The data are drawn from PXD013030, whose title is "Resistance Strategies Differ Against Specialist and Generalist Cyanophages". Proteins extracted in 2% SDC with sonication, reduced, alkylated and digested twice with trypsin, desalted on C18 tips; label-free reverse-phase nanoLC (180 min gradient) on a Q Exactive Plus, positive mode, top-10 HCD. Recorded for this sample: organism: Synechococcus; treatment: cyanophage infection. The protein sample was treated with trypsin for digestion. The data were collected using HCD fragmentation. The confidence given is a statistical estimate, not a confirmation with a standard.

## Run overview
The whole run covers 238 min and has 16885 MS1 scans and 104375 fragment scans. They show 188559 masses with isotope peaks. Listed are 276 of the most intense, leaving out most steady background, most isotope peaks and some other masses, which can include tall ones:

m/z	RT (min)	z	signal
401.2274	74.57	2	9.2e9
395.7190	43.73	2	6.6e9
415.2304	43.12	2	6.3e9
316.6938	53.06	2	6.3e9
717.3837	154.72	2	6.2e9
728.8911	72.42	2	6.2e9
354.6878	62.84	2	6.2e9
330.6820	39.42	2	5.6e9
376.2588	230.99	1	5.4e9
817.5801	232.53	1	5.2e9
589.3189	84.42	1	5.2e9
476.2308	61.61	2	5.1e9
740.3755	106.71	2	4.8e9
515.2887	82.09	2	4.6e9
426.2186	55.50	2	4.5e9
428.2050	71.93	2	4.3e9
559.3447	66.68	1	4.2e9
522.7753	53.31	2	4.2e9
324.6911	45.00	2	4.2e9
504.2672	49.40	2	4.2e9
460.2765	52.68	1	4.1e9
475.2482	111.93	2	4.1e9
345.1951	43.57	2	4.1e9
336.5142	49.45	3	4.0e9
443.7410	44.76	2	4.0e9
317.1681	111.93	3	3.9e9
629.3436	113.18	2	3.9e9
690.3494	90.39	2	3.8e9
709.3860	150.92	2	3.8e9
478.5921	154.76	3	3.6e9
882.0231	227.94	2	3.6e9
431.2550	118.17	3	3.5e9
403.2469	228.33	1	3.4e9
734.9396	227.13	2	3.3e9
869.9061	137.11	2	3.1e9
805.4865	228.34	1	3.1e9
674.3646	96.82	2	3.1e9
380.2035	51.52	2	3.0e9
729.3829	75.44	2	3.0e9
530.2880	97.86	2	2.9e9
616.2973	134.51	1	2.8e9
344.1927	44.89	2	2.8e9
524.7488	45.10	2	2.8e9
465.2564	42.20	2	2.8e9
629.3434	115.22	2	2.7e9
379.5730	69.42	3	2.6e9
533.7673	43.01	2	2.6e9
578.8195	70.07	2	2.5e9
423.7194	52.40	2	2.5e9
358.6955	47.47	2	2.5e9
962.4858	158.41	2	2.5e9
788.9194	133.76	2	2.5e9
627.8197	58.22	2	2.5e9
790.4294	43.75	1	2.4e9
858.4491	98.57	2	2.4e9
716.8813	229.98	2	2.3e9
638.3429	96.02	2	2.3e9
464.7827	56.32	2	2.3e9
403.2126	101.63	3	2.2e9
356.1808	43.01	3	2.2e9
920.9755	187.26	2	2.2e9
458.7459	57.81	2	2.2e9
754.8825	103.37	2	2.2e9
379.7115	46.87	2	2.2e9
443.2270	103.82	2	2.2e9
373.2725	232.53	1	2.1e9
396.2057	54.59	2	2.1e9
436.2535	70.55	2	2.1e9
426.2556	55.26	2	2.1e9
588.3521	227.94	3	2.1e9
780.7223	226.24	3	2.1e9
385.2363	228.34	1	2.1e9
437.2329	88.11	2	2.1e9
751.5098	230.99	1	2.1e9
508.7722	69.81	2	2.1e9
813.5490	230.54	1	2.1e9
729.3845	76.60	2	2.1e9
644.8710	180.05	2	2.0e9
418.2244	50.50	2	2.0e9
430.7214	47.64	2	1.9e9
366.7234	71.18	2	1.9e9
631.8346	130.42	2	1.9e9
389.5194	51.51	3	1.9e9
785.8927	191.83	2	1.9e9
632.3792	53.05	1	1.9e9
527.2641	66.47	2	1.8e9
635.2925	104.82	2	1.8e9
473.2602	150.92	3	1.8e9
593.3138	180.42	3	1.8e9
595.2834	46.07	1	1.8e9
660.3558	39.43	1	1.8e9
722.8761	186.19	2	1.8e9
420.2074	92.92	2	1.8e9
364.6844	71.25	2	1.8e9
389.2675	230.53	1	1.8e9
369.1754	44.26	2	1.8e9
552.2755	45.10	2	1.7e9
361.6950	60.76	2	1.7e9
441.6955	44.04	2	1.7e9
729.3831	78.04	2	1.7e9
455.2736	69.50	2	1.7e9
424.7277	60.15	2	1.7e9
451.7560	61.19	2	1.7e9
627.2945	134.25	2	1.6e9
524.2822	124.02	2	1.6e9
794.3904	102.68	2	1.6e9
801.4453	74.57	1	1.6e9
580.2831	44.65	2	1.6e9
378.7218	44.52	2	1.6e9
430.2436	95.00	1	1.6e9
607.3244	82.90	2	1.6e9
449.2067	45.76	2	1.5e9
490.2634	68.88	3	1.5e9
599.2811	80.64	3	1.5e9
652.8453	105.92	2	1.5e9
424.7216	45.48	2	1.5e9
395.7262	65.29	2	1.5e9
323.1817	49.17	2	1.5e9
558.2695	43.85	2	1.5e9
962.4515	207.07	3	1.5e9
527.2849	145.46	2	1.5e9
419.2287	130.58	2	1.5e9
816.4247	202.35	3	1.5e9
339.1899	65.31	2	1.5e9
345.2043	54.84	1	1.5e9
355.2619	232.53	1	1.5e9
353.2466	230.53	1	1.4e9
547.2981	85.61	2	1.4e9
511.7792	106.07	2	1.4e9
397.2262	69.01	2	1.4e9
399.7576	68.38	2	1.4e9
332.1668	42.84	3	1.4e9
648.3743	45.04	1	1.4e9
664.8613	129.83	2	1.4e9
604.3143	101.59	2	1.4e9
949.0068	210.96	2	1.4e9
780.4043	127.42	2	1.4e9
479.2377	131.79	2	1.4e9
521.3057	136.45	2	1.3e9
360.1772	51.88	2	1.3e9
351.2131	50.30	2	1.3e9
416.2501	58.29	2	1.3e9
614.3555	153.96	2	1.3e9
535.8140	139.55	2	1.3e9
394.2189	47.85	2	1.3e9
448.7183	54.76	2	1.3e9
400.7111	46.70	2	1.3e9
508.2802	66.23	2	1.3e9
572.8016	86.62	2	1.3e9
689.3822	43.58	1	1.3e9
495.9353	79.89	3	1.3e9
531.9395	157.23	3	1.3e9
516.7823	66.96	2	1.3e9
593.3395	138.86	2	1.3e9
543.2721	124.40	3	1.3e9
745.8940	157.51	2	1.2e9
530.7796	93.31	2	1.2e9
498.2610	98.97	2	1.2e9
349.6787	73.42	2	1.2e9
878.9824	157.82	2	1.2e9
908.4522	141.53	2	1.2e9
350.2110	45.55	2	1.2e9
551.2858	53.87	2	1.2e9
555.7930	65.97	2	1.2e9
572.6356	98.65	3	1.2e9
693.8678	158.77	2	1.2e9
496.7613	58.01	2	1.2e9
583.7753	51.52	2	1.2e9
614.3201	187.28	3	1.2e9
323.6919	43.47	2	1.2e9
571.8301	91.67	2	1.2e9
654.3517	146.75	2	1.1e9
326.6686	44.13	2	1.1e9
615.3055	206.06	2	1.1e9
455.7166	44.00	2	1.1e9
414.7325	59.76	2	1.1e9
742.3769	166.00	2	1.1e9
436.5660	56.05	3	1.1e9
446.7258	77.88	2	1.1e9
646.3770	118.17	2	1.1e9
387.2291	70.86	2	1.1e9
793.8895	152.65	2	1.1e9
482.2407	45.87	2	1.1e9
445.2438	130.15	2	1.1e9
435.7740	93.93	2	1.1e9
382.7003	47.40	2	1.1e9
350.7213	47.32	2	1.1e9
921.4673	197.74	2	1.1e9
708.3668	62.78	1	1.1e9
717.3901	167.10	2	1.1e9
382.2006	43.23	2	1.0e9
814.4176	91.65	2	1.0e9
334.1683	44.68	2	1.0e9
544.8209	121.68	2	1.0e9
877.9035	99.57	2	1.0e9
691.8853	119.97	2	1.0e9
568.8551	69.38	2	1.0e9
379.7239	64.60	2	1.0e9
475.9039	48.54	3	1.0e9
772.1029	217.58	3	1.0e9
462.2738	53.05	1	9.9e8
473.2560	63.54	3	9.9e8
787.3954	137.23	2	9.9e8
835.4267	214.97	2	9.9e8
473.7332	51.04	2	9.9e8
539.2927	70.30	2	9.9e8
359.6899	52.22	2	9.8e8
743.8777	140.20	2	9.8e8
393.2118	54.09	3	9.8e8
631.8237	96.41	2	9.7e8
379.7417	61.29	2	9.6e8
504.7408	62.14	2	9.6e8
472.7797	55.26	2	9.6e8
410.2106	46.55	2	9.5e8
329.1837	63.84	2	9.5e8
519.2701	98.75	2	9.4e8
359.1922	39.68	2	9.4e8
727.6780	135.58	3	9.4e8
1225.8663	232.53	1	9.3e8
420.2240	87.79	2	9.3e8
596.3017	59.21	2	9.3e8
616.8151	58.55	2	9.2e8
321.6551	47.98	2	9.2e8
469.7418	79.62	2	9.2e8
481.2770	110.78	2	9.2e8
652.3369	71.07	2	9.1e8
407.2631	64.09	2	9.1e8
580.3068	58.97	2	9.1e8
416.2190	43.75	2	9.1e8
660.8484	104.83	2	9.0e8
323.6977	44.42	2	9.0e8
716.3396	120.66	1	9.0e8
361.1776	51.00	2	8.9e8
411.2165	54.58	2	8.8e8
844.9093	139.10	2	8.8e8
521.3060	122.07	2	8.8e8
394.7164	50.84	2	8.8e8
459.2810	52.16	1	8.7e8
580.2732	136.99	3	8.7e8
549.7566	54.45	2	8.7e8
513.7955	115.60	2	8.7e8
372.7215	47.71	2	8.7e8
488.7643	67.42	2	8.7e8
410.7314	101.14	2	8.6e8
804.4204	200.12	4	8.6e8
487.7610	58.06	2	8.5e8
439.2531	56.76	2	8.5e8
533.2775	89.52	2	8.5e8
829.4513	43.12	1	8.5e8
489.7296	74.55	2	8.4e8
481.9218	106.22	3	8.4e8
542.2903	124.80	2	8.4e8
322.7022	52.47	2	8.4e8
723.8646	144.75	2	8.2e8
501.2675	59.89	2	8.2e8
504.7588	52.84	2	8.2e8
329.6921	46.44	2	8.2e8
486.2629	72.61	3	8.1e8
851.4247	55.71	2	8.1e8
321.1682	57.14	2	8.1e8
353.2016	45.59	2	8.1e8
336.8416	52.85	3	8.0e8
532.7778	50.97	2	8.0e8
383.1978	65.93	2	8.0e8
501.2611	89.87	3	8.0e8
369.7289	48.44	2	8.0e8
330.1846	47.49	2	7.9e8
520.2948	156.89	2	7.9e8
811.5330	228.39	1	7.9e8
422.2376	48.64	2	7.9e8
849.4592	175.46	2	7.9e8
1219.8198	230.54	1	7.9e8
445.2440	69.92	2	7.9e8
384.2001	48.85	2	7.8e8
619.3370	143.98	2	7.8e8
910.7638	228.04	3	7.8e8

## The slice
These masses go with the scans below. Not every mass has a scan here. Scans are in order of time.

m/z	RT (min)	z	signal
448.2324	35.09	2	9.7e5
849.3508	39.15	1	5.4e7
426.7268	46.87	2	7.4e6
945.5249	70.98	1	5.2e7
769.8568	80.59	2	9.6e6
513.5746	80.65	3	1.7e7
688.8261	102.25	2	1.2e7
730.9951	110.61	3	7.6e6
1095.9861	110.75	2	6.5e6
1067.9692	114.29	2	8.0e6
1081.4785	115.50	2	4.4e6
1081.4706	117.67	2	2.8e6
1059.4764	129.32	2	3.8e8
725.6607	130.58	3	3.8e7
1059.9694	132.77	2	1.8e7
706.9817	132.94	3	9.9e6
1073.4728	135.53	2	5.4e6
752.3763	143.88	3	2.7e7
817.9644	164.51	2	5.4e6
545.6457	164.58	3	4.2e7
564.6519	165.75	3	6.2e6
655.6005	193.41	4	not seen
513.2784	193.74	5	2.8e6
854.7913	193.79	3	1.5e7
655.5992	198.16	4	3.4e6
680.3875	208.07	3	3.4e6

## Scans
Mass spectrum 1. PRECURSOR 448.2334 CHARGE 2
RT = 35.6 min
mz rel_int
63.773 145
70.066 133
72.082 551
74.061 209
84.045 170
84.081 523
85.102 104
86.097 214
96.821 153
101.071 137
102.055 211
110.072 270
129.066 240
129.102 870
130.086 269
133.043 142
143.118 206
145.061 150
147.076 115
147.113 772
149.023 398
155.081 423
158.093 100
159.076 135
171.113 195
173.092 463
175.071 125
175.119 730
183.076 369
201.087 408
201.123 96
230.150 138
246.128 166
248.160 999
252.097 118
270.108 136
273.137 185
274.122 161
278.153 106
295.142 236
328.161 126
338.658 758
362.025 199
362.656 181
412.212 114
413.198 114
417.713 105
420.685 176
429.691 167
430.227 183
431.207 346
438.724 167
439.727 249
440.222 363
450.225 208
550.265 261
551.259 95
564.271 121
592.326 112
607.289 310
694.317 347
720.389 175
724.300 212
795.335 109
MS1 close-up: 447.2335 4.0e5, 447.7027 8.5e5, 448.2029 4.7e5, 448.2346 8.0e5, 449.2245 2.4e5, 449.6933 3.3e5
Call: unknown

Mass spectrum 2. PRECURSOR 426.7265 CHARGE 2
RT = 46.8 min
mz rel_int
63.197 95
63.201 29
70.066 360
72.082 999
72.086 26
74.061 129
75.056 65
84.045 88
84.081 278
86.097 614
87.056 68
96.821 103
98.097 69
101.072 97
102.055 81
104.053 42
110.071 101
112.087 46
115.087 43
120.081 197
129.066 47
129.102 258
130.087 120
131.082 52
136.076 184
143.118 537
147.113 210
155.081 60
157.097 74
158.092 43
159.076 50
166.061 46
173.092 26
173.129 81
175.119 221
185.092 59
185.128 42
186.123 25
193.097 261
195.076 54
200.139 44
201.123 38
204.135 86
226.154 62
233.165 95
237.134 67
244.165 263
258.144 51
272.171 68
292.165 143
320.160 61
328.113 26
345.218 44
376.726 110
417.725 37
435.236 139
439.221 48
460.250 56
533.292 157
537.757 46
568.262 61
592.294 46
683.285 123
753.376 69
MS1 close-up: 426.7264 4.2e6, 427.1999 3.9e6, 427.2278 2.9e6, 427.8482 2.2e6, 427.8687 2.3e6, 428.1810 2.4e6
Call: no reliable match

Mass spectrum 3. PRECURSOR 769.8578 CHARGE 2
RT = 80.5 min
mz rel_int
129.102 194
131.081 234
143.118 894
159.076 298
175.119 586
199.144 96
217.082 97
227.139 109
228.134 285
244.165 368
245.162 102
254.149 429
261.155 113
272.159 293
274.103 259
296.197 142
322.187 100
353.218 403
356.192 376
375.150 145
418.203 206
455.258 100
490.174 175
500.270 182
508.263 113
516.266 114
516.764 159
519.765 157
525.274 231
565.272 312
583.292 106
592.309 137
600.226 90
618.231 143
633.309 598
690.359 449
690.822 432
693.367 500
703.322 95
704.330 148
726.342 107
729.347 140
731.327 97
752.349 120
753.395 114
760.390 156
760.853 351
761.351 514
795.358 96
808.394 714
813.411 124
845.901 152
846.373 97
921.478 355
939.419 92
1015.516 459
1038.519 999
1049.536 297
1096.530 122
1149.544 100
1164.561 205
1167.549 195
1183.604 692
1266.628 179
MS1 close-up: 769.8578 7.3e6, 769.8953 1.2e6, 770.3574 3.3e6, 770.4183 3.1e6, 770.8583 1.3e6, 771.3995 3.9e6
Call: SADTDQIDKFNER
Chance of being right: 0.99
Interpreted peaks:
  175.119 y1
  418.203 y3
  565.272 y4
  693.367 y5
  808.394 y6
  921.478 y7
  1049.536 y8
  525.274 y8^2
  1164.561 y9
  633.309 y10^2
  690.822 y11^2
  726.342 y12^2
  159.076 b2
  274.103 b3
  375.150 b4
  490.174 b5
  618.231 b6
  731.327 b7
  516.266 y8-H2O^2
  516.764 y8-NH3^2
  600.226 b6-H2O
  131.081 a2
  703.322 a7
  760.853 prec-H2O^2
  217.082 int. DT
  761.351 prec-H2O^2 iso1

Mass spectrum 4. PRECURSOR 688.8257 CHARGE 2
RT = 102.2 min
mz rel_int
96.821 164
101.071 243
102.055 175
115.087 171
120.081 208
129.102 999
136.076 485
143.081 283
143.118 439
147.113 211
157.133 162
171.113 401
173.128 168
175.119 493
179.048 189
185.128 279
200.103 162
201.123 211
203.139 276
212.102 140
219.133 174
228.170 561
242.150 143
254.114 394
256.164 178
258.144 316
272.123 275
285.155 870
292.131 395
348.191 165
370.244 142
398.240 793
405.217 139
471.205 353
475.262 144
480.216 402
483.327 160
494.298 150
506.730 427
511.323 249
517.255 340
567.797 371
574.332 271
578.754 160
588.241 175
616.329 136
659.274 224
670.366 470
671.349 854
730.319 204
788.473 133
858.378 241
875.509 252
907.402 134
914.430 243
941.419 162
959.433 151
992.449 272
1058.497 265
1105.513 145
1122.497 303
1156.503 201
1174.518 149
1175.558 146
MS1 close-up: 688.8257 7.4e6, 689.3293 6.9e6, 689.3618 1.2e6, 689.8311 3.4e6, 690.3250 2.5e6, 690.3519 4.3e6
Call: LAC(cam)DQAAQTASGLA
Chance of being right: 0.90
Interpreted peaks:
  203.139 y2
  185.128 b2
  588.241 b5
  659.274 b6
  730.319 b7
  858.378 b8
  959.433 b9
  1174.518 b12
  242.150 y3-H2O
  941.419 b9-H2O
  1156.503 b12-H2O
  157.133 a2
  101.071 imm(Q)

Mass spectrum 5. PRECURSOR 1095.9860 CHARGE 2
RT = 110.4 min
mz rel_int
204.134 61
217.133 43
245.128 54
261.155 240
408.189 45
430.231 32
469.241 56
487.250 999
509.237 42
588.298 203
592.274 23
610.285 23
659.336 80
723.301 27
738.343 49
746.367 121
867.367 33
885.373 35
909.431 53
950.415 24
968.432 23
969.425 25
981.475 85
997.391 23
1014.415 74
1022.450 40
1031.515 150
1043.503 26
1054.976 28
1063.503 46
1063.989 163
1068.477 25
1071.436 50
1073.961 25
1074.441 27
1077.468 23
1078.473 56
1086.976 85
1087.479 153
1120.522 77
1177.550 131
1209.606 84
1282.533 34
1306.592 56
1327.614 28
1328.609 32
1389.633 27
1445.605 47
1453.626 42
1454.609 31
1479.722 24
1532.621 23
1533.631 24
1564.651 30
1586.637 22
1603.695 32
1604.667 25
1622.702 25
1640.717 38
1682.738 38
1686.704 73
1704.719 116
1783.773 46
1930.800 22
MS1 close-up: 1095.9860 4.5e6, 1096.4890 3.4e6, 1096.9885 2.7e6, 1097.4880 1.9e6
Call: not identified

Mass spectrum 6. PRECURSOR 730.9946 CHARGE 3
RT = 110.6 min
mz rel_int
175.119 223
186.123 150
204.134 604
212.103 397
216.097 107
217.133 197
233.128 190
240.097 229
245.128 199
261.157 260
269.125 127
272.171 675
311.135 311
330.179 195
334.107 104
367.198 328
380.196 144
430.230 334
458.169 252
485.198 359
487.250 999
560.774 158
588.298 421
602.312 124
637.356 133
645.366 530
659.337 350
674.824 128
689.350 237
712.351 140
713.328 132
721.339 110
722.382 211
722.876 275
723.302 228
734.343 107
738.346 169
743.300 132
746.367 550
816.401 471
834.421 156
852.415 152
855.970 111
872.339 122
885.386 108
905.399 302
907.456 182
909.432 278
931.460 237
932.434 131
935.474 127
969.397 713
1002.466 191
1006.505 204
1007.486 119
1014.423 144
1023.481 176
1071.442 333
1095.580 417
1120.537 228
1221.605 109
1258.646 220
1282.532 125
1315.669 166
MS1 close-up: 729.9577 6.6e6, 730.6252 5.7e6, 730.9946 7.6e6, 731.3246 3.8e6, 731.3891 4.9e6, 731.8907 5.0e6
Call: FPYTTQM(ox)EGPNYSATPEGK(cam)
Chance of being right: 0.45
Alternative assignments: FPYTTQM(ox)EGPNYSATPE(cam)GK 0.30; something else 0.25
Interpreted peaks under the best match:
  204.134 y1
  261.157 y2
  487.250 y4
  588.298 y5
  659.337 y6
  746.367 y7
  909.432 y8
  1023.481 y9
  1120.537 y10
  560.774 y10^2
  245.128 b2
  738.346 b6
  885.386 b7
  1014.423 b8
  1071.442 b9
  1282.532 b11
  186.123 y1-H2O
  217.133 a2
  380.196 a3
  269.125 int. GPN
  334.107 int. M(ox)EG

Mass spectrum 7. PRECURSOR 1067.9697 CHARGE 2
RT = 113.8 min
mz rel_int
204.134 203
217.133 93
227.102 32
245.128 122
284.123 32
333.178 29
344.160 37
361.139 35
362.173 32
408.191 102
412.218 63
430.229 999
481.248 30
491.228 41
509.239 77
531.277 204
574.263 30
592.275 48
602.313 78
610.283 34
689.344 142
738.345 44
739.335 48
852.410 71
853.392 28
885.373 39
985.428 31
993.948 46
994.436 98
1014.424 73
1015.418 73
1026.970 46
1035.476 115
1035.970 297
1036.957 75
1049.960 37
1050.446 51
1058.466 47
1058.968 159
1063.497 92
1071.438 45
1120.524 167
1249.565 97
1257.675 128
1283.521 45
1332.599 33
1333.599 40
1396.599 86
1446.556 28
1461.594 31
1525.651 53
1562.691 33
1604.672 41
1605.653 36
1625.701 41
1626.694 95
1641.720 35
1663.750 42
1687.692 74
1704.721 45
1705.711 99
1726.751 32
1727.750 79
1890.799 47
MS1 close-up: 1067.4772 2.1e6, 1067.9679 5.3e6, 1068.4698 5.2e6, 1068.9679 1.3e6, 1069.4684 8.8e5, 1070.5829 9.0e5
Call: FPYTTQ(deam)M(ox)EGPNYSATPEGK
Chance of being right: 0.75
Alternative assignments: FPYTTQM(ox)EGPNYSATPEGK at M+1 0.25
Interpreted peaks under the best match:
  204.134 y2
  333.178 y3
  430.229 y4
  531.277 y5
  602.313 y6
  689.344 y7
  852.410 y8
  1063.497 y10
  1120.524 y11
  1249.565 y12
  1396.599 y13
  1525.651 y14
  1626.694 y15
  1727.750 y16
  1890.799 y17
  994.436 y18^2
  245.128 b2
  408.191 b3
  509.239 b4
  610.283 b5
  739.335 b6
  1283.521 b11
  1604.672 b14
  1705.711 b15
  412.218 y4-H2O
  1332.599 y13-CH4SO
  1562.691 y15-CH4SO
  1663.750 y16-CH4SO
  985.428 y18-H2O^2
  491.228 b4-H2O
  592.275 b5-H2O
  1687.692 b15-H2O
  217.133 a2
  1035.970 prec-CH4SO^2
  1058.968 prec-H2O^2
  227.102 int. PE
  284.123 int. EGP
  344.160 int. PYT-H2O
  362.173 int. PYT
  1333.599 y13-CH4SO iso1

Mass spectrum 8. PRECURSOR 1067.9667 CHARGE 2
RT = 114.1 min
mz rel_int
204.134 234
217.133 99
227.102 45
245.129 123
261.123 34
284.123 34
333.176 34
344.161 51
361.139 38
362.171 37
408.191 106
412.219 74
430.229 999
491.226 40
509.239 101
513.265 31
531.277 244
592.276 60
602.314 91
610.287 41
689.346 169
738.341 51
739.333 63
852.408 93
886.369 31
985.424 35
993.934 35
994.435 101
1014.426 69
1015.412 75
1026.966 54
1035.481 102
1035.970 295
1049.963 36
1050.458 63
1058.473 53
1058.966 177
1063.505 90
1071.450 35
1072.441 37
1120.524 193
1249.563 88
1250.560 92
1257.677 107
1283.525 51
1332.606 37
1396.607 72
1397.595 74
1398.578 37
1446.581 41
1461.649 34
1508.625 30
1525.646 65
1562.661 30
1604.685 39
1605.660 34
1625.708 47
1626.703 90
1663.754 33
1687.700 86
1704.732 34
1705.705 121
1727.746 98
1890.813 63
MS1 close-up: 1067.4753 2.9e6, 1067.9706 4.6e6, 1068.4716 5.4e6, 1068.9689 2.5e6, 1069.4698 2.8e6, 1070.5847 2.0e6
Call: FPYTTQ(deam)M(ox)EGPNYSATPEGK
Chance of being right: 0.99
Interpreted peaks:
  204.134 y2
  333.176 y3
  430.229 y4
  531.277 y5
  602.314 y6
  689.346 y7
  852.408 y8
  1063.505 y10
  1120.524 y11
  1249.563 y12
  1396.607 y13
  1525.646 y14
  1626.703 y15
  1727.746 y16
  1890.813 y17
  994.435 y18^2
  245.129 b2
  408.191 b3
  509.239 b4
  610.287 b5
  739.333 b6
  886.369 b7
  1015.412 b8
  1072.441 b9
  1283.525 b11
  1446.581 b12
  1705.705 b15
  412.219 y4-H2O
  513.265 y5-H2O
  1332.606 y13-CH4SO
  1461.649 y14-CH4SO
  1508.625 y14-NH3
  1663.754 y16-CH4SO
  985.424 y18-H2O^2
  491.226 b4-H2O
  592.276 b5-H2O
  1687.700 b15-H2O
  217.133 a2
  1035.970 prec-CH4SO^2
  1058.966 prec-H2O^2
  227.102 int. PE
  261.123 int. PY
  284.123 int. EGP
  344.161 int. PYT-H2O
  362.171 int. PYT
  1250.560 y12 iso1

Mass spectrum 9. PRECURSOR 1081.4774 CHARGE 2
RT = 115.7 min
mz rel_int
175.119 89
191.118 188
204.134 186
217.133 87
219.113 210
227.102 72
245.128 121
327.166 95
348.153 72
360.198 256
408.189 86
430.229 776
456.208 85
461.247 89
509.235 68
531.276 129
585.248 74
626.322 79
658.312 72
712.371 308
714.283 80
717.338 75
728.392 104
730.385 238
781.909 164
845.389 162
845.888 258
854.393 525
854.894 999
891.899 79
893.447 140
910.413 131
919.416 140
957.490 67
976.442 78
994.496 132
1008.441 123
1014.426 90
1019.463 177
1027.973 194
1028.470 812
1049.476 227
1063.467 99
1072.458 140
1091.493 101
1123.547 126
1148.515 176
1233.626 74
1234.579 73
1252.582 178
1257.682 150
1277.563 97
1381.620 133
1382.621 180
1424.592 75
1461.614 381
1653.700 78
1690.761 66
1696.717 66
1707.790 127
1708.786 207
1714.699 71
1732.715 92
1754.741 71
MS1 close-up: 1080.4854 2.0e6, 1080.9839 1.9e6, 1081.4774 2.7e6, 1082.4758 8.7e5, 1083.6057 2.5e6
Relative to scan 8, this peptide measures about 27.02 Da heavier. Shared peaks include scan 8's b2, b3, b4, y2, y4 and y5. Moved by the same mass: that scan's b15 to 1732.715, y15 to 1653.700, y16 to 1754.741.
Call: FPYTTQM(ox)EGPNYS(fo)ATPEGK
Chance of being right: 0.85
Alternative assignments: something else 0.15
Interpreted peaks:
  204.134 y2
  430.229 y4
  531.276 y5
  717.338 y7
  1091.493 y10
  1148.515 y11
  1277.563 y12
  1424.592 y13
  1653.700 y15
  1754.741 y16
  245.128 b2
  408.189 b3
  509.235 b4
  1014.426 b8
  1732.715 b15
  976.442 y9-H2O
  1714.699 b15-H2O
  217.133 a2
  1049.476 prec-CH4SO^2
  1072.458 prec-H2O^2

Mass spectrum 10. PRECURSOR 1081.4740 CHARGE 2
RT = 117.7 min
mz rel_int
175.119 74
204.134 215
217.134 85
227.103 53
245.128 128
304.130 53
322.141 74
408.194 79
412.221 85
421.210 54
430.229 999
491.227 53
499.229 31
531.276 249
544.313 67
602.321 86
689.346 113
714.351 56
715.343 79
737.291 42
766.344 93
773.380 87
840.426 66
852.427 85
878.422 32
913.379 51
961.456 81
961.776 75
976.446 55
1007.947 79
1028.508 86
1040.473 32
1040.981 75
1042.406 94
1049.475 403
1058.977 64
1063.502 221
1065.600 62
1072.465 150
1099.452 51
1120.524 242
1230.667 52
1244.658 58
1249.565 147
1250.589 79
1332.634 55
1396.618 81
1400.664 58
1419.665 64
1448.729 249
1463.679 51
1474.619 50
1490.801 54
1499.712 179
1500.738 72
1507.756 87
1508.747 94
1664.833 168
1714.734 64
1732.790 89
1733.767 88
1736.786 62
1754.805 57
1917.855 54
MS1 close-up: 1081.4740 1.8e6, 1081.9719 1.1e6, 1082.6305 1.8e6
The same precursor as scan 9, but 2 min later. A modification may sit on another residue here, which would move the fragments between the two sites. Recurring here: that scan's b2, b3, y2, y4 and y5.
Call: FPYTT(fo)QM(ox)EGPNYSATPEGK
Chance of being right: 0.80
Alternative assignments: FPYT(fo)TQM(ox)EGPNYSATPEGK 0.10
Interpreted peaks under the best match:
  204.134 y2
  430.229 y4
  531.276 y5
  602.321 y6
  689.346 y7
  852.427 y8
  1063.502 y10
  1120.524 y11
  1249.565 y12
  1396.618 y13
  1917.855 y17
  1007.947 y18^2
  245.128 b2
  408.194 b3
  766.344 b6
  913.379 b7
  1042.406 b8
  1099.452 b9
  412.221 y4-H2O
  491.227 b4-H2O
  1714.734 b15-H2O
  217.134 a2
  1049.475 prec-CH4SO^2
  1072.465 prec-H2O^2
  227.103 int. PE
  304.130 int. YSA-H2O
  322.141 int. YSA

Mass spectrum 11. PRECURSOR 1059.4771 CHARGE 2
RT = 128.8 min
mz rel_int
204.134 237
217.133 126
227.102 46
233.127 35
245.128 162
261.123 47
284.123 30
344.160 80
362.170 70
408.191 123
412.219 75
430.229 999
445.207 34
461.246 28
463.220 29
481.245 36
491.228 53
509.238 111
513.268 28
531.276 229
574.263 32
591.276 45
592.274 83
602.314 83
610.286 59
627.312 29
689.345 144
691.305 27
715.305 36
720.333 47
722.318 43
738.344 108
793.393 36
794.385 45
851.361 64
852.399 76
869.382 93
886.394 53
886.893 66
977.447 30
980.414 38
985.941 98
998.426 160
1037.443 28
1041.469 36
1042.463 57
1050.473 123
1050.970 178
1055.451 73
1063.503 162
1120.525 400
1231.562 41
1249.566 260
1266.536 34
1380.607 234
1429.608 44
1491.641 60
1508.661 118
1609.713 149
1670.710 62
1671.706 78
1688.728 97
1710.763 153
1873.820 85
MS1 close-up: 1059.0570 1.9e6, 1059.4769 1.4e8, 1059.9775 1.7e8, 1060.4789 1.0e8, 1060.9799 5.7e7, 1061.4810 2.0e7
Against scan 8, this peptide measures about 16.98 Da lighter. Shared peaks include that scan's y2, y4, y5, y6, y7, y10, y11 and y12. Shifted by that mass: scan 8's b7 to 869.382, b8 to 998.426, b9 to 1055.451, b11 to 1266.536, b12 to 1429.608.
Call: FPYTTQMEGPNYSATPEGK
Chance of being right: 0.99
Interpreted peaks:
  204.134 y2
  430.229 y4
  531.276 y5
  602.314 y6
  689.345 y7
  1063.503 y10
  1120.525 y11
  1249.566 y12
  1380.607 y13
  1508.661 y14
  1609.713 y15
  1710.763 y16
  1873.820 y17
  985.941 y18^2
  245.128 b2
  408.191 b3
  509.238 b4
  610.286 b5
  738.344 b6
  869.382 b7
  998.426 b8
  1055.451 b9
  1266.536 b11
  1429.608 b12
  1688.728 b15
  412.219 y4-H2O
  513.268 y5-H2O
  1231.562 y12-H2O
  1491.641 y14-NH3
  491.228 b4-H2O
  592.274 b5-H2O
  720.333 b6-H2O
  980.414 b8-H2O
  1037.443 b9-H2O
  1670.710 b15-H2O
  1671.706 b15-NH3
  217.133 a2
  481.245 a4
  1050.473 prec-H2O^2
  1050.970 prec-NH3^2
  227.102 int. PE
  233.127 int. PY-CO
  261.123 int. PY
  284.123 int. EGP
  344.160 int. PYT-H2O
  362.170 int. PYT
  463.220 int. PYTT
  591.276 int. PYTTQ
  722.318 int. PYTTQM

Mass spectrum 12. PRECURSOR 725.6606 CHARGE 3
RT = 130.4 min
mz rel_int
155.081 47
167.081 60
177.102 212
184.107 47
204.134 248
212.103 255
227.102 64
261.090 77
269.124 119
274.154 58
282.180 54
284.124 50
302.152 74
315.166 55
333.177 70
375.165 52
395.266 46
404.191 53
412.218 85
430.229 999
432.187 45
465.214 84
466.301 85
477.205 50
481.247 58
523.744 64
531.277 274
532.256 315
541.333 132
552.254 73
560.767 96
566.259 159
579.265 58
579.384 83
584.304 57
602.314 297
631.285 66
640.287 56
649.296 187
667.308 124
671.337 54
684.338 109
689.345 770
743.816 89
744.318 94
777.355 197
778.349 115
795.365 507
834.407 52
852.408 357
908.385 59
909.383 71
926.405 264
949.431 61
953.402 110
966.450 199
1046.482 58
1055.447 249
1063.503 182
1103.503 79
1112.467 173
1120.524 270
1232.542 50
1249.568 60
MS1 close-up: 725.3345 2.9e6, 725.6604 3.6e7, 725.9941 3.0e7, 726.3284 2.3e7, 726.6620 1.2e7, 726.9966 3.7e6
Against scan 11, the neutral mass is about 57.02 Da heavier. Shared peaks include that scan's y2, y4, y5, y6, y7, y10, y11 and y12. Moved by the same mass: that scan's b2 to 302.152, b3 to 465.214, b4 to 566.259, b5 to 667.308, b6 to 795.365.
Call: (cam)-FPYTTQMEGPNYSATPEGK
Chance of being right: 0.70
Alternative assignments: something else 0.30
Interpreted peaks:
  204.134 y2
  333.177 y3
  430.229 y4
  531.277 y5
  602.314 y6
  689.345 y7
  852.408 y8
  966.450 y9
  1063.503 y10
  532.256 y10^2
  1120.524 y11
  560.767 y11^2
  1249.568 y12
  302.152 b2
  465.214 b3
  566.259 b4
  667.308 b5
  795.365 b6
  926.405 b7
  1055.447 b8
  1112.467 b9
  315.166 y3-H2O
  412.218 y4-H2O
  584.304 y6-H2O
  671.337 y7-H2O
  949.431 y9-NH3
  1046.482 y10-NH3
  523.744 y10-NH3^2
  1103.503 y11-NH3
  552.254 y11-NH3^2
  1232.542 y12-NH3
  649.296 b5-H2O
  777.355 b6-H2O
  909.383 b7-NH3
  177.102 a1
  274.154 a2
  155.081 int. GP
  184.107 int. PN-CO
  212.103 int. PN
  227.102 int. PE
  261.090 int. ME
  269.124 int. GPN
  284.124 int. EGP
  375.165 int. PNY
  432.187 int. GPNY

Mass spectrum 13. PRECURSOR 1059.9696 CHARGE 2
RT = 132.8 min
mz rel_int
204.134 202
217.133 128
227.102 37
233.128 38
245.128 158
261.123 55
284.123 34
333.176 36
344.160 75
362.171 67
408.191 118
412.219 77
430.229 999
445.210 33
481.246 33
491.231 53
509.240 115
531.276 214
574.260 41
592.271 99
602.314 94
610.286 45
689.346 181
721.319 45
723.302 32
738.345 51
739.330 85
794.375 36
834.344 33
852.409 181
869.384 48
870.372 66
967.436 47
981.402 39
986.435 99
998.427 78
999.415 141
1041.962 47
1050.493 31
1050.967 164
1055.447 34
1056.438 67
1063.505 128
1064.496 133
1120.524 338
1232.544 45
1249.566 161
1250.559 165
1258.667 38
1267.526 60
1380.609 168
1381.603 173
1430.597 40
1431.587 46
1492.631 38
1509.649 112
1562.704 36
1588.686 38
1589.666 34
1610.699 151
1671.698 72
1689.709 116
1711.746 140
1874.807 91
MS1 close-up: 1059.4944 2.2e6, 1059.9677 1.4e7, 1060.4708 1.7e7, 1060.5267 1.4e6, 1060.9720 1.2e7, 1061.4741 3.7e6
Against scan 11, the neutral mass is about 0.98 Da heavier. Shared peaks include scan 11's y4, y5, y6, y7, y10, y11, y12 and y13. Shifted by that mass: scan 11's b6 to 739.330, b7 to 870.372, b8 to 999.415, b9 to 1056.438, b11 to 1267.526.
Call: FPYTTQ(deam)MEGPNYSATPEGK
Chance of being right: 0.75
Alternative assignments: FPYTTQMEGPN(deam)YSATPEGK 0.20
Interpreted peaks under the best match:
  204.134 y2
  333.176 y3
  430.229 y4
  531.276 y5
  602.314 y6
  689.346 y7
  852.409 y8
  1063.505 y10
  1120.524 y11
  1249.566 y12
  1380.609 y13
  1509.649 y14
  1610.699 y15
  1711.746 y16
  1874.807 y17
  986.435 y18^2
  245.128 b2
  408.191 b3
  509.240 b4
  610.286 b5
  739.330 b6
  870.372 b7
  999.415 b8
  1056.438 b9
  1267.526 b11
  1430.597 b12
  1689.709 b15
  412.219 y4-H2O
  1232.544 y12-NH3
  1492.631 y14-NH3
  491.231 b4-H2O
  592.271 b5-H2O
  721.319 b6-H2O
  981.402 b8-H2O
  1671.698 b15-H2O
  217.133 a2
  481.246 a4
  1050.967 prec-H2O^2
  227.102 int. PE
  233.128 int. PY-CO
  261.123 int. PY
  284.123 int. EGP
  344.160 int. PYT-H2O
  362.171 int. PYT
  723.302 int. PYTTQ(deam)M
  1250.559 y12 iso1
  1381.603 y13 iso1

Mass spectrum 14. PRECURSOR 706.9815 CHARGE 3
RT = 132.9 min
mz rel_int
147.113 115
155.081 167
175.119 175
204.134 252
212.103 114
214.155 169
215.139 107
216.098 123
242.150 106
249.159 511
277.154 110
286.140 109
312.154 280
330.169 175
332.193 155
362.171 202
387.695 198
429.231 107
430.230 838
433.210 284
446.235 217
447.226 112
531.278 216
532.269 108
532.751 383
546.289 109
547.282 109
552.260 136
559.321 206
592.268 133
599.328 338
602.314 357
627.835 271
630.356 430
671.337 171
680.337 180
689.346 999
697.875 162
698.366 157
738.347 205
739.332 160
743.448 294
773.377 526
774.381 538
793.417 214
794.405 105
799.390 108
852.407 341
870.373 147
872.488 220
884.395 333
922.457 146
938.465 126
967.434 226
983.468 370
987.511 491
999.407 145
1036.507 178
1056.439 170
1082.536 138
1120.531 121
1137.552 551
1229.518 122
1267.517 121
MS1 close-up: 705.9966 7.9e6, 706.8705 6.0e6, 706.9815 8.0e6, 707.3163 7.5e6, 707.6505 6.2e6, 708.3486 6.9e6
Relative to scan 11, this peptide measures about 0.98 Da heavier. Recurring here: scan 11's y2, y4, y5, y6, y7 and y11. Moved by the same mass: scan 11's b6 to 739.332, b7 to 870.373, b8 to 999.407, b9 to 1056.439, b11 to 1267.517.
Call: FPYTTQ(deam)MEGPNYSATPEGK
Chance of being right: 0.70
Alternative assignments: FPYTTQMEGPN(deam)YSATPEGK 0.20
Interpreted peaks under the best match:
  147.113 y1
  204.134 y2
  430.230 y4
  531.278 y5
  602.314 y6
  689.346 y7
  852.407 y8
  1120.531 y11
  739.332 b6
  870.373 b7
  999.407 b8
  1056.439 b9
  1267.517 b11
  671.337 y7-H2O
  552.260 y11-NH3^2
  592.268 b5-H2O
  362.171 int. PYT

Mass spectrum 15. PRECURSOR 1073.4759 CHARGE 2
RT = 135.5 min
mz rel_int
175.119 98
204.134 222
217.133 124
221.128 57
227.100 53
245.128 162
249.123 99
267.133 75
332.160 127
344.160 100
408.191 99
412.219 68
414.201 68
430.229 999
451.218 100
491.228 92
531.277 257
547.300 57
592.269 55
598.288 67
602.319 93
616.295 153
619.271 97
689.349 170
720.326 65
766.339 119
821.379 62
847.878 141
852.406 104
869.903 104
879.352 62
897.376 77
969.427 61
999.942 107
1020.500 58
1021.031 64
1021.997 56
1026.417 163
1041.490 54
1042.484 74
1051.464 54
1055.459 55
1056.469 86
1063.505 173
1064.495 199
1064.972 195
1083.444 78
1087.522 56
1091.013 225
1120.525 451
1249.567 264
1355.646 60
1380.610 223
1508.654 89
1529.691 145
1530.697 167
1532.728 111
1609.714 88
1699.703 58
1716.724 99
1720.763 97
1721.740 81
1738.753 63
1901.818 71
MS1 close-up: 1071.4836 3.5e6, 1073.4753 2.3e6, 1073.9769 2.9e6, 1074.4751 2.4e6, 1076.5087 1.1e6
Call: FPYTT(fo)QMEGPNYSATPEGK
Chance of being right: 0.50
Alternative assignments: FPYT(fo)TQMEGPNYSATPEGK 0.40
Interpreted peaks under the best match:
  204.134 y2
  430.229 y4
  531.277 y5
  602.319 y6
  689.349 y7
  852.406 y8
  1063.505 y10
  1120.525 y11
  1249.567 y12
  1380.610 y13
  1508.654 y14
  1738.753 y16
  1901.818 y17
  999.942 y18^2
  245.128 b2
  408.191 b3
  766.339 b6
  897.376 b7
  1026.417 b8
  1083.444 b9
  1716.724 b15
  412.219 y4-H2O
  1721.740 y16-NH3
  491.228 b4-H2O
  1699.703 b15-NH3
  217.133 a2
  227.100 int. PE
  619.271 int. PYTT(fo)Q

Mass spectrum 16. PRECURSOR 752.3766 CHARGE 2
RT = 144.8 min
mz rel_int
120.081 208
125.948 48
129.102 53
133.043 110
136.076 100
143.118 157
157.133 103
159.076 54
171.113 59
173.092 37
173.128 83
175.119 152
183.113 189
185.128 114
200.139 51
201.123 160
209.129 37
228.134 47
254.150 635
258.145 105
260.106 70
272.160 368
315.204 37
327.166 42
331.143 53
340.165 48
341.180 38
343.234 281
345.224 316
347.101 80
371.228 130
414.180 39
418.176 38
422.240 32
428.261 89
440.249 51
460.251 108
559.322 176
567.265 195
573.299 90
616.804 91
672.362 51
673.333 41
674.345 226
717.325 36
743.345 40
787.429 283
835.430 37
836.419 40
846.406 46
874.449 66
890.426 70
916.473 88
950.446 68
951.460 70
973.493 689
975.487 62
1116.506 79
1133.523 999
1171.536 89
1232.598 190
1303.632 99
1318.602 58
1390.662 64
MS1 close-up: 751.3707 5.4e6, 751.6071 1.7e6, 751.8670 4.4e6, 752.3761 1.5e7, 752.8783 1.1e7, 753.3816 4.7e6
Call: ISAVC(cam)GELDVDGLR
Chance of being right: 0.99
Interpreted peaks:
  175.119 y1
  345.224 y3
  460.251 y4
  559.322 y5
  674.345 y6
  787.429 y7
  916.473 y8
  973.493 y9
  1133.523 y10
  567.265 y10^2
  1232.598 y11
  616.804 y11^2
  1303.632 y12
  1390.662 y13
  201.123 b2
  272.160 b3
  371.228 b4
  717.325 b7
  1116.506 y10-NH3
  183.113 b2-H2O
  254.150 b3-H2O
  173.128 a2
  343.234 a4
  143.118 int. AV-CO
  159.076 int. SA
  171.113 int. AV
  258.145 int. SAV
  260.106 int. VC(cam)
  331.143 int. AVC(cam)
  347.101 int. C(cam)GE
  418.176 int. SAVC(cam)
  133.043 imm(C(cam))

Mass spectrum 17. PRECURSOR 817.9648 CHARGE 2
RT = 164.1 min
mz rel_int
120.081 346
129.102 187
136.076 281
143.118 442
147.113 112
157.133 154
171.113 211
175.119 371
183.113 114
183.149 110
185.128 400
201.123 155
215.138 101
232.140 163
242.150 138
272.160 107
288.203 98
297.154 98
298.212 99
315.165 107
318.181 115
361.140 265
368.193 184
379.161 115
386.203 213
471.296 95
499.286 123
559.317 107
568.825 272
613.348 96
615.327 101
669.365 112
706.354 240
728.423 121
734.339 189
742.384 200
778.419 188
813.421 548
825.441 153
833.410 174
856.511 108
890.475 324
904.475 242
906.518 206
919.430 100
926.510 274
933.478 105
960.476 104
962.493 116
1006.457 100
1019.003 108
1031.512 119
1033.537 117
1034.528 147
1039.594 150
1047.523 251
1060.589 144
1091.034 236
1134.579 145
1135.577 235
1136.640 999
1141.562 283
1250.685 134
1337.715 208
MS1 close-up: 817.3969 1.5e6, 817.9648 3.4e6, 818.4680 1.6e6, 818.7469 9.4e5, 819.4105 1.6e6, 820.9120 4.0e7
Call: IAISNPLLAETSHLR
Chance of being right: 0.99
Interpreted peaks:
  175.119 y1
  288.203 y2
  742.384 y6
  813.421 y7
  926.510 y8
  1039.594 y9
  1136.640 y10
  568.825 y10^2
  1250.685 y11
  1337.715 y12
  669.365 y12^2
  185.128 b2
  298.212 b3
  499.286 b5
  157.133 a2
  272.160 int. AIS
  297.154 int. ISN-H2O
  315.165 int. ISN
  386.203 int. AISN

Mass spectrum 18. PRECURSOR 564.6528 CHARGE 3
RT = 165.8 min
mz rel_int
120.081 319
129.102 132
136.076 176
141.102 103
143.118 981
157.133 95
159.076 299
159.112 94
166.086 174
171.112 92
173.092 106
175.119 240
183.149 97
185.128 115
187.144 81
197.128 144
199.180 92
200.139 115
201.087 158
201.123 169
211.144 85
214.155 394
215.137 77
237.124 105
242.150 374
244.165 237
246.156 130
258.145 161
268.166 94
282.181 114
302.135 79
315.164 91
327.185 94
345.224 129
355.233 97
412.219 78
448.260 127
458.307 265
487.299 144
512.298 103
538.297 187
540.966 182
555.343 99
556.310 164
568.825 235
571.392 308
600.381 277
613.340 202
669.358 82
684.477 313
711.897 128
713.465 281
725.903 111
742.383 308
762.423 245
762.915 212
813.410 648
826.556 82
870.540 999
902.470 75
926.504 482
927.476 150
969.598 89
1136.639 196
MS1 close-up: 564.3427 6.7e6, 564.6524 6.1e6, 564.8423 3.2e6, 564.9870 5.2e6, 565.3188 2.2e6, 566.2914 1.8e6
Relative to scan 17, this peptide measures about 57.02 Da heavier. Shared peaks include scan 17's y1, y6, y8, y10, y10^2 and y12^2. Moved by the same mass: scan 17's b2 to 242.150, b3 to 355.233, b5 to 556.310.
Call: (cam)-IAISNPLLAETSHLR
Chance of being right: 0.85
Alternative assignments: something else 0.15
Interpreted peaks:
  175.119 y1
  512.298 y4
  613.340 y5
  742.383 y6
  926.504 y8
  1136.639 y10
  568.825 y10^2
  669.358 y12^2
  725.903 y13^2
  171.112 b1
  242.150 b2
  355.233 b3
  556.310 b5
  538.297 b5-H2O
  143.118 a1
  214.155 a2
  302.135 int. AET
  315.164 int. ISN
  412.219 int. ISNP

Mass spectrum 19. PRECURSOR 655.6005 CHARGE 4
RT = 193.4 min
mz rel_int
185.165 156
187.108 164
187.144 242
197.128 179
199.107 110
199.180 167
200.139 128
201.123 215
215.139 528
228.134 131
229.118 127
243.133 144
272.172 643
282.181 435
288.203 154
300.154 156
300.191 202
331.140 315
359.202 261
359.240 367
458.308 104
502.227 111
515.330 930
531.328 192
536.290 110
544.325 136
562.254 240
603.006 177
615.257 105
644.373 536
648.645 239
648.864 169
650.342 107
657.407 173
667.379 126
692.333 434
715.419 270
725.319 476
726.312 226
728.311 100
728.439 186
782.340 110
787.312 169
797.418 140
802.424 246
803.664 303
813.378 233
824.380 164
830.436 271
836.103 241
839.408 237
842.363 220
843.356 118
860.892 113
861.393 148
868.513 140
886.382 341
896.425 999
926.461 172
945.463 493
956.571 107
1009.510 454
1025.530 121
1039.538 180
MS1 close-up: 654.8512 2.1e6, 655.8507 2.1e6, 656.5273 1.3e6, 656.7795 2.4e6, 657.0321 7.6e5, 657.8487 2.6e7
Call: ITEDLWTHVVEPATADLALK(cam)PSR
Chance of being right: 0.40
Alternative assignments: something else 0.60
Interpreted peaks:
  359.202 y3
  544.325 y4
  657.407 y5
  728.439 y6
  956.571 y8
  648.864 y12^2
  802.424 y21^3
  836.103 y22^3
  215.139 b2
  197.128 b2-H2O
  187.144 a2

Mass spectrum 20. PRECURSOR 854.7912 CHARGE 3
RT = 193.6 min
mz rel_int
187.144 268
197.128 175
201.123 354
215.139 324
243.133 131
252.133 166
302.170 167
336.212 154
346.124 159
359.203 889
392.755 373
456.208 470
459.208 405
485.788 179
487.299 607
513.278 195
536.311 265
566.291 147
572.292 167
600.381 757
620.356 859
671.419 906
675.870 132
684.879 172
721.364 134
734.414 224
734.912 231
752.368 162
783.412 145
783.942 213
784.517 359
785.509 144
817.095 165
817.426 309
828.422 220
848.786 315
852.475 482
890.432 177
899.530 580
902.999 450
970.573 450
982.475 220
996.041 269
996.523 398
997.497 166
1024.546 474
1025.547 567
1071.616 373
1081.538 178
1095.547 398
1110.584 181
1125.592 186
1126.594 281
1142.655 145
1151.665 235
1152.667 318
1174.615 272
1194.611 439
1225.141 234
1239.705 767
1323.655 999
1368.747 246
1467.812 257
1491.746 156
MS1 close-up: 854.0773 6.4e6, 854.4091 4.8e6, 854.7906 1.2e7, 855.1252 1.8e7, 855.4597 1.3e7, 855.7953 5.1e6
Call: ITEDLWTHVVEPATADLALKPSR
Chance of being right: 0.99
Interpreted peaks:
  359.203 y3
  487.299 y4
  600.381 y5
  671.419 y6
  336.212 y6^2
  392.755 y7^2
  899.530 y8
  970.573 y9
  485.788 y9^2
  1071.616 y10
  536.311 y10^2
  1142.655 y11
  1239.705 y12
  620.356 y12^2
  1368.747 y13
  684.879 y13^2
  1467.812 y14
  734.414 y14^2
  783.942 y15^2
  852.475 y16^2
  902.999 y17^2
  996.041 y18^2
  1174.615 y21^2
  783.412 y21^3
  1225.141 y22^2
  817.095 y22^3
  215.139 b2
  459.208 b4
  572.292 b5
  1095.547 b9
  1194.611 b10
  1323.655 b11
  1491.746 b13
  675.870 y13-H2O^2
  197.128 b2-H2O
  187.144 a2
  848.786 prec-H2O^3
  346.124 int. TED
  456.208 int. PATAD
  734.912 y14^2 iso1
  817.426 y22^3 iso1

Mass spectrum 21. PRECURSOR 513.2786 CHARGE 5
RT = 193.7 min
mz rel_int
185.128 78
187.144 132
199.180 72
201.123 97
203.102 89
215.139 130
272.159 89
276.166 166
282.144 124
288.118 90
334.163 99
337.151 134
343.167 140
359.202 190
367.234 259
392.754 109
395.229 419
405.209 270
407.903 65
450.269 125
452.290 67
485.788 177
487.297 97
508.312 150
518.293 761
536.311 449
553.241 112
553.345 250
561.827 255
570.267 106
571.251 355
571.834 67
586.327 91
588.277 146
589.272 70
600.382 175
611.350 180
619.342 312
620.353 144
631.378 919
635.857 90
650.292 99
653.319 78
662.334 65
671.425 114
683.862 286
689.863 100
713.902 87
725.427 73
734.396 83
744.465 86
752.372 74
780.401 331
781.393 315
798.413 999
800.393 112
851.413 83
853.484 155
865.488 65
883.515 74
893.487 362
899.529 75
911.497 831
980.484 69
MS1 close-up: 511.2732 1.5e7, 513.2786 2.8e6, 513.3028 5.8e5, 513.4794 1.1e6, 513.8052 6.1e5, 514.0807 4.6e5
The same neutral mass as scan 20, in a different charge state and at about the same time. The peaks in common include that scan's y4, y5, y6, y7^2, y8, y9^2, y10^2 and y12^2.
Call: ITEDLWTHVVEPATADLALKPSR
Chance of being right: 0.99
Interpreted peaks:
  359.202 y3
  487.297 y4
  600.382 y5
  671.425 y6
  392.754 y7^2
  899.529 y8
  450.269 y8^2
  485.788 y9^2
  536.311 y10^2
  571.834 y11^2
  620.353 y12^2
  215.139 b2
  662.334 b11^2
  611.350 y12-H2O^2
  653.319 b11-H2O^2
  187.144 a2

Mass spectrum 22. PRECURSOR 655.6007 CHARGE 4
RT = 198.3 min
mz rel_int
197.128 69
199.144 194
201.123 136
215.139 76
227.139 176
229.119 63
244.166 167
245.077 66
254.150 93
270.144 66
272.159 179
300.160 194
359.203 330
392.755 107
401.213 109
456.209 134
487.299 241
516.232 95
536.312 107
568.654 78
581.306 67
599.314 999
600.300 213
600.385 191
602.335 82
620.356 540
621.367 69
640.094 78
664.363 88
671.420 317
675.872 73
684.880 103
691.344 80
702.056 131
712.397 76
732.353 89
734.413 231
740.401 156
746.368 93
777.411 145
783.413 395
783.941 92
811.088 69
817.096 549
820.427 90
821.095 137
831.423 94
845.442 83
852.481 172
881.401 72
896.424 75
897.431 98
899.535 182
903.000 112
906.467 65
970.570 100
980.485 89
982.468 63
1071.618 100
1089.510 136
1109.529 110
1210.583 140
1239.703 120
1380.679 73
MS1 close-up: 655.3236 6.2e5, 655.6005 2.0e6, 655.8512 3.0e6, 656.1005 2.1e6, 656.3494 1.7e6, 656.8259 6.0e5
Compared with scan 21, this peptide measures about 57.02 Da heavier. The peaks in common include that scan's y3, y4, y5, y6, y7^2, y8, y10^2 and y12^2. Shifted by that mass: scan 21's b2 to 272.159.
Call: (cam)-ITEDLWTHVVEPATADLALKPSR
Chance of being right: 0.55
Alternative assignments: ITE(cam)DLWTHVVEPATADLALKPSR 0.10; ITED(cam)LWTHVVEPATADLALKPSR 0.10; something else 0.25
Interpreted peaks under the best match:
  359.203 y3
  487.299 y4
  600.385 y5
  671.420 y6
  392.755 y7^2
  899.535 y8
  970.570 y9
  1071.618 y10
  536.312 y10^2
  1239.703 y12
  620.356 y12^2
  684.880 y13^2
  734.413 y14^2
  783.941 y15^2
  852.481 y16^2
  568.654 y16^3
  903.000 y17^2
  602.335 y17^3
  664.363 y18^3
  702.056 y19^3
  740.401 y20^3
  783.413 y21^3
  817.096 y22^3
  272.159 b2
  516.232 b4
  1380.679 b11
  675.872 y13-H2O^2
  254.150 b2-H2O
  244.166 a2
  199.144 int. VV
  201.123 int. DL-CO
  229.119 int. DL
  245.077 int. ED
  270.144 int. PAT
  456.209 int. PATAD

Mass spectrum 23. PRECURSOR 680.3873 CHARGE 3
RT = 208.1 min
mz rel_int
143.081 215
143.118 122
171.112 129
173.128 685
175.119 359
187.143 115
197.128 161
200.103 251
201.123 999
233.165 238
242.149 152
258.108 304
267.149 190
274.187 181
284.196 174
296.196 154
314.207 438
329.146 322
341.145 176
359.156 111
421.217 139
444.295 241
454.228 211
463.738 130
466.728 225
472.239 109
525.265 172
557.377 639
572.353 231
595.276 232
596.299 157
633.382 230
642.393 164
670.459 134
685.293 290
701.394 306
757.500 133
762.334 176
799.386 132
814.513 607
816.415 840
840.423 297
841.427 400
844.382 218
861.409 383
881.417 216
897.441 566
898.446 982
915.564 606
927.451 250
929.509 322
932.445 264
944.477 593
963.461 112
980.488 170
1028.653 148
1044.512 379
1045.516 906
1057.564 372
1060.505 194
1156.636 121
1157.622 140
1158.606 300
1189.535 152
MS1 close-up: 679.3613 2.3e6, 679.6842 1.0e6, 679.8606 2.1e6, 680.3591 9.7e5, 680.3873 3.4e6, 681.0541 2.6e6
Call: AAESIVANPGTITGSIGVILR
Chance of being right: 0.99
Interpreted peaks:
  175.119 y1
  557.377 y5
  670.459 y6
  757.500 y7
  814.513 y8
  915.564 y9
  1028.653 y10
  642.393 y13^2
  143.081 b2
  359.156 b4
  472.239 b5
  633.382 y13-H2O^2
  341.145 b4-H2O
  454.228 b5-H2O
  284.196 int. IVA

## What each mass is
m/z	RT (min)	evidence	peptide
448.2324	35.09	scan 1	unlabelled
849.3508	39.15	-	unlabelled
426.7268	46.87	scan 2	unlabelled
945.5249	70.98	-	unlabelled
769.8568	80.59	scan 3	SADTDQIDKFNER
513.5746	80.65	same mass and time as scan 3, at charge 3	SADTDQIDKFNER
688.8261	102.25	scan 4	LAC(cam)DQAAQTASGLA
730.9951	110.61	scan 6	FPYTTQM(ox)EGPNYSATPEGK(cam) (only a guess)
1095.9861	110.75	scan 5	unlabelled
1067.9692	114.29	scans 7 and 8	FPYTTQ(deam)M(ox)EGPNYSATPEGK
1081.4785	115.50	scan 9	FPYTTQM(ox)EGPNYS(fo)ATPEGK
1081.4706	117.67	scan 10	FPYTT(fo)QM(ox)EGPNYSATPEGK (site uncertain)
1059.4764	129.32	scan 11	FPYTTQMEGPNYSATPEGK
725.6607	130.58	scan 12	(cam)-FPYTTQMEGPNYSATPEGK (uncertain)
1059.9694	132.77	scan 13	FPYTTQ(deam)MEGPNYSATPEGK (site uncertain)
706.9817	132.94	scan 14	FPYTTQ(deam)MEGPNYSATPEGK (site uncertain)
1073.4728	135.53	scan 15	FPYTT(fo)QMEGPNYSATPEGK (site uncertain)
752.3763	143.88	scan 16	ISAVC(cam)GELDVDGLR
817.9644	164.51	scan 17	IAISNPLLAETSHLR
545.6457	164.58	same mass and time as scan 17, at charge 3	IAISNPLLAETSHLR
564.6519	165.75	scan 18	(cam)-IAISNPLLAETSHLR
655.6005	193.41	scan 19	ITEDLWTHVVEPATADLALK(cam)PSR (only a guess)
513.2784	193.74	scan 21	ITEDLWTHVVEPATADLALKPSR
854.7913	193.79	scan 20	ITEDLWTHVVEPATADLALKPSR
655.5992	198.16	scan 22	(cam)-ITEDLWTHVVEPATADLALKPSR (uncertain)
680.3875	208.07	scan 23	AAESIVANPGTITGSIGVILR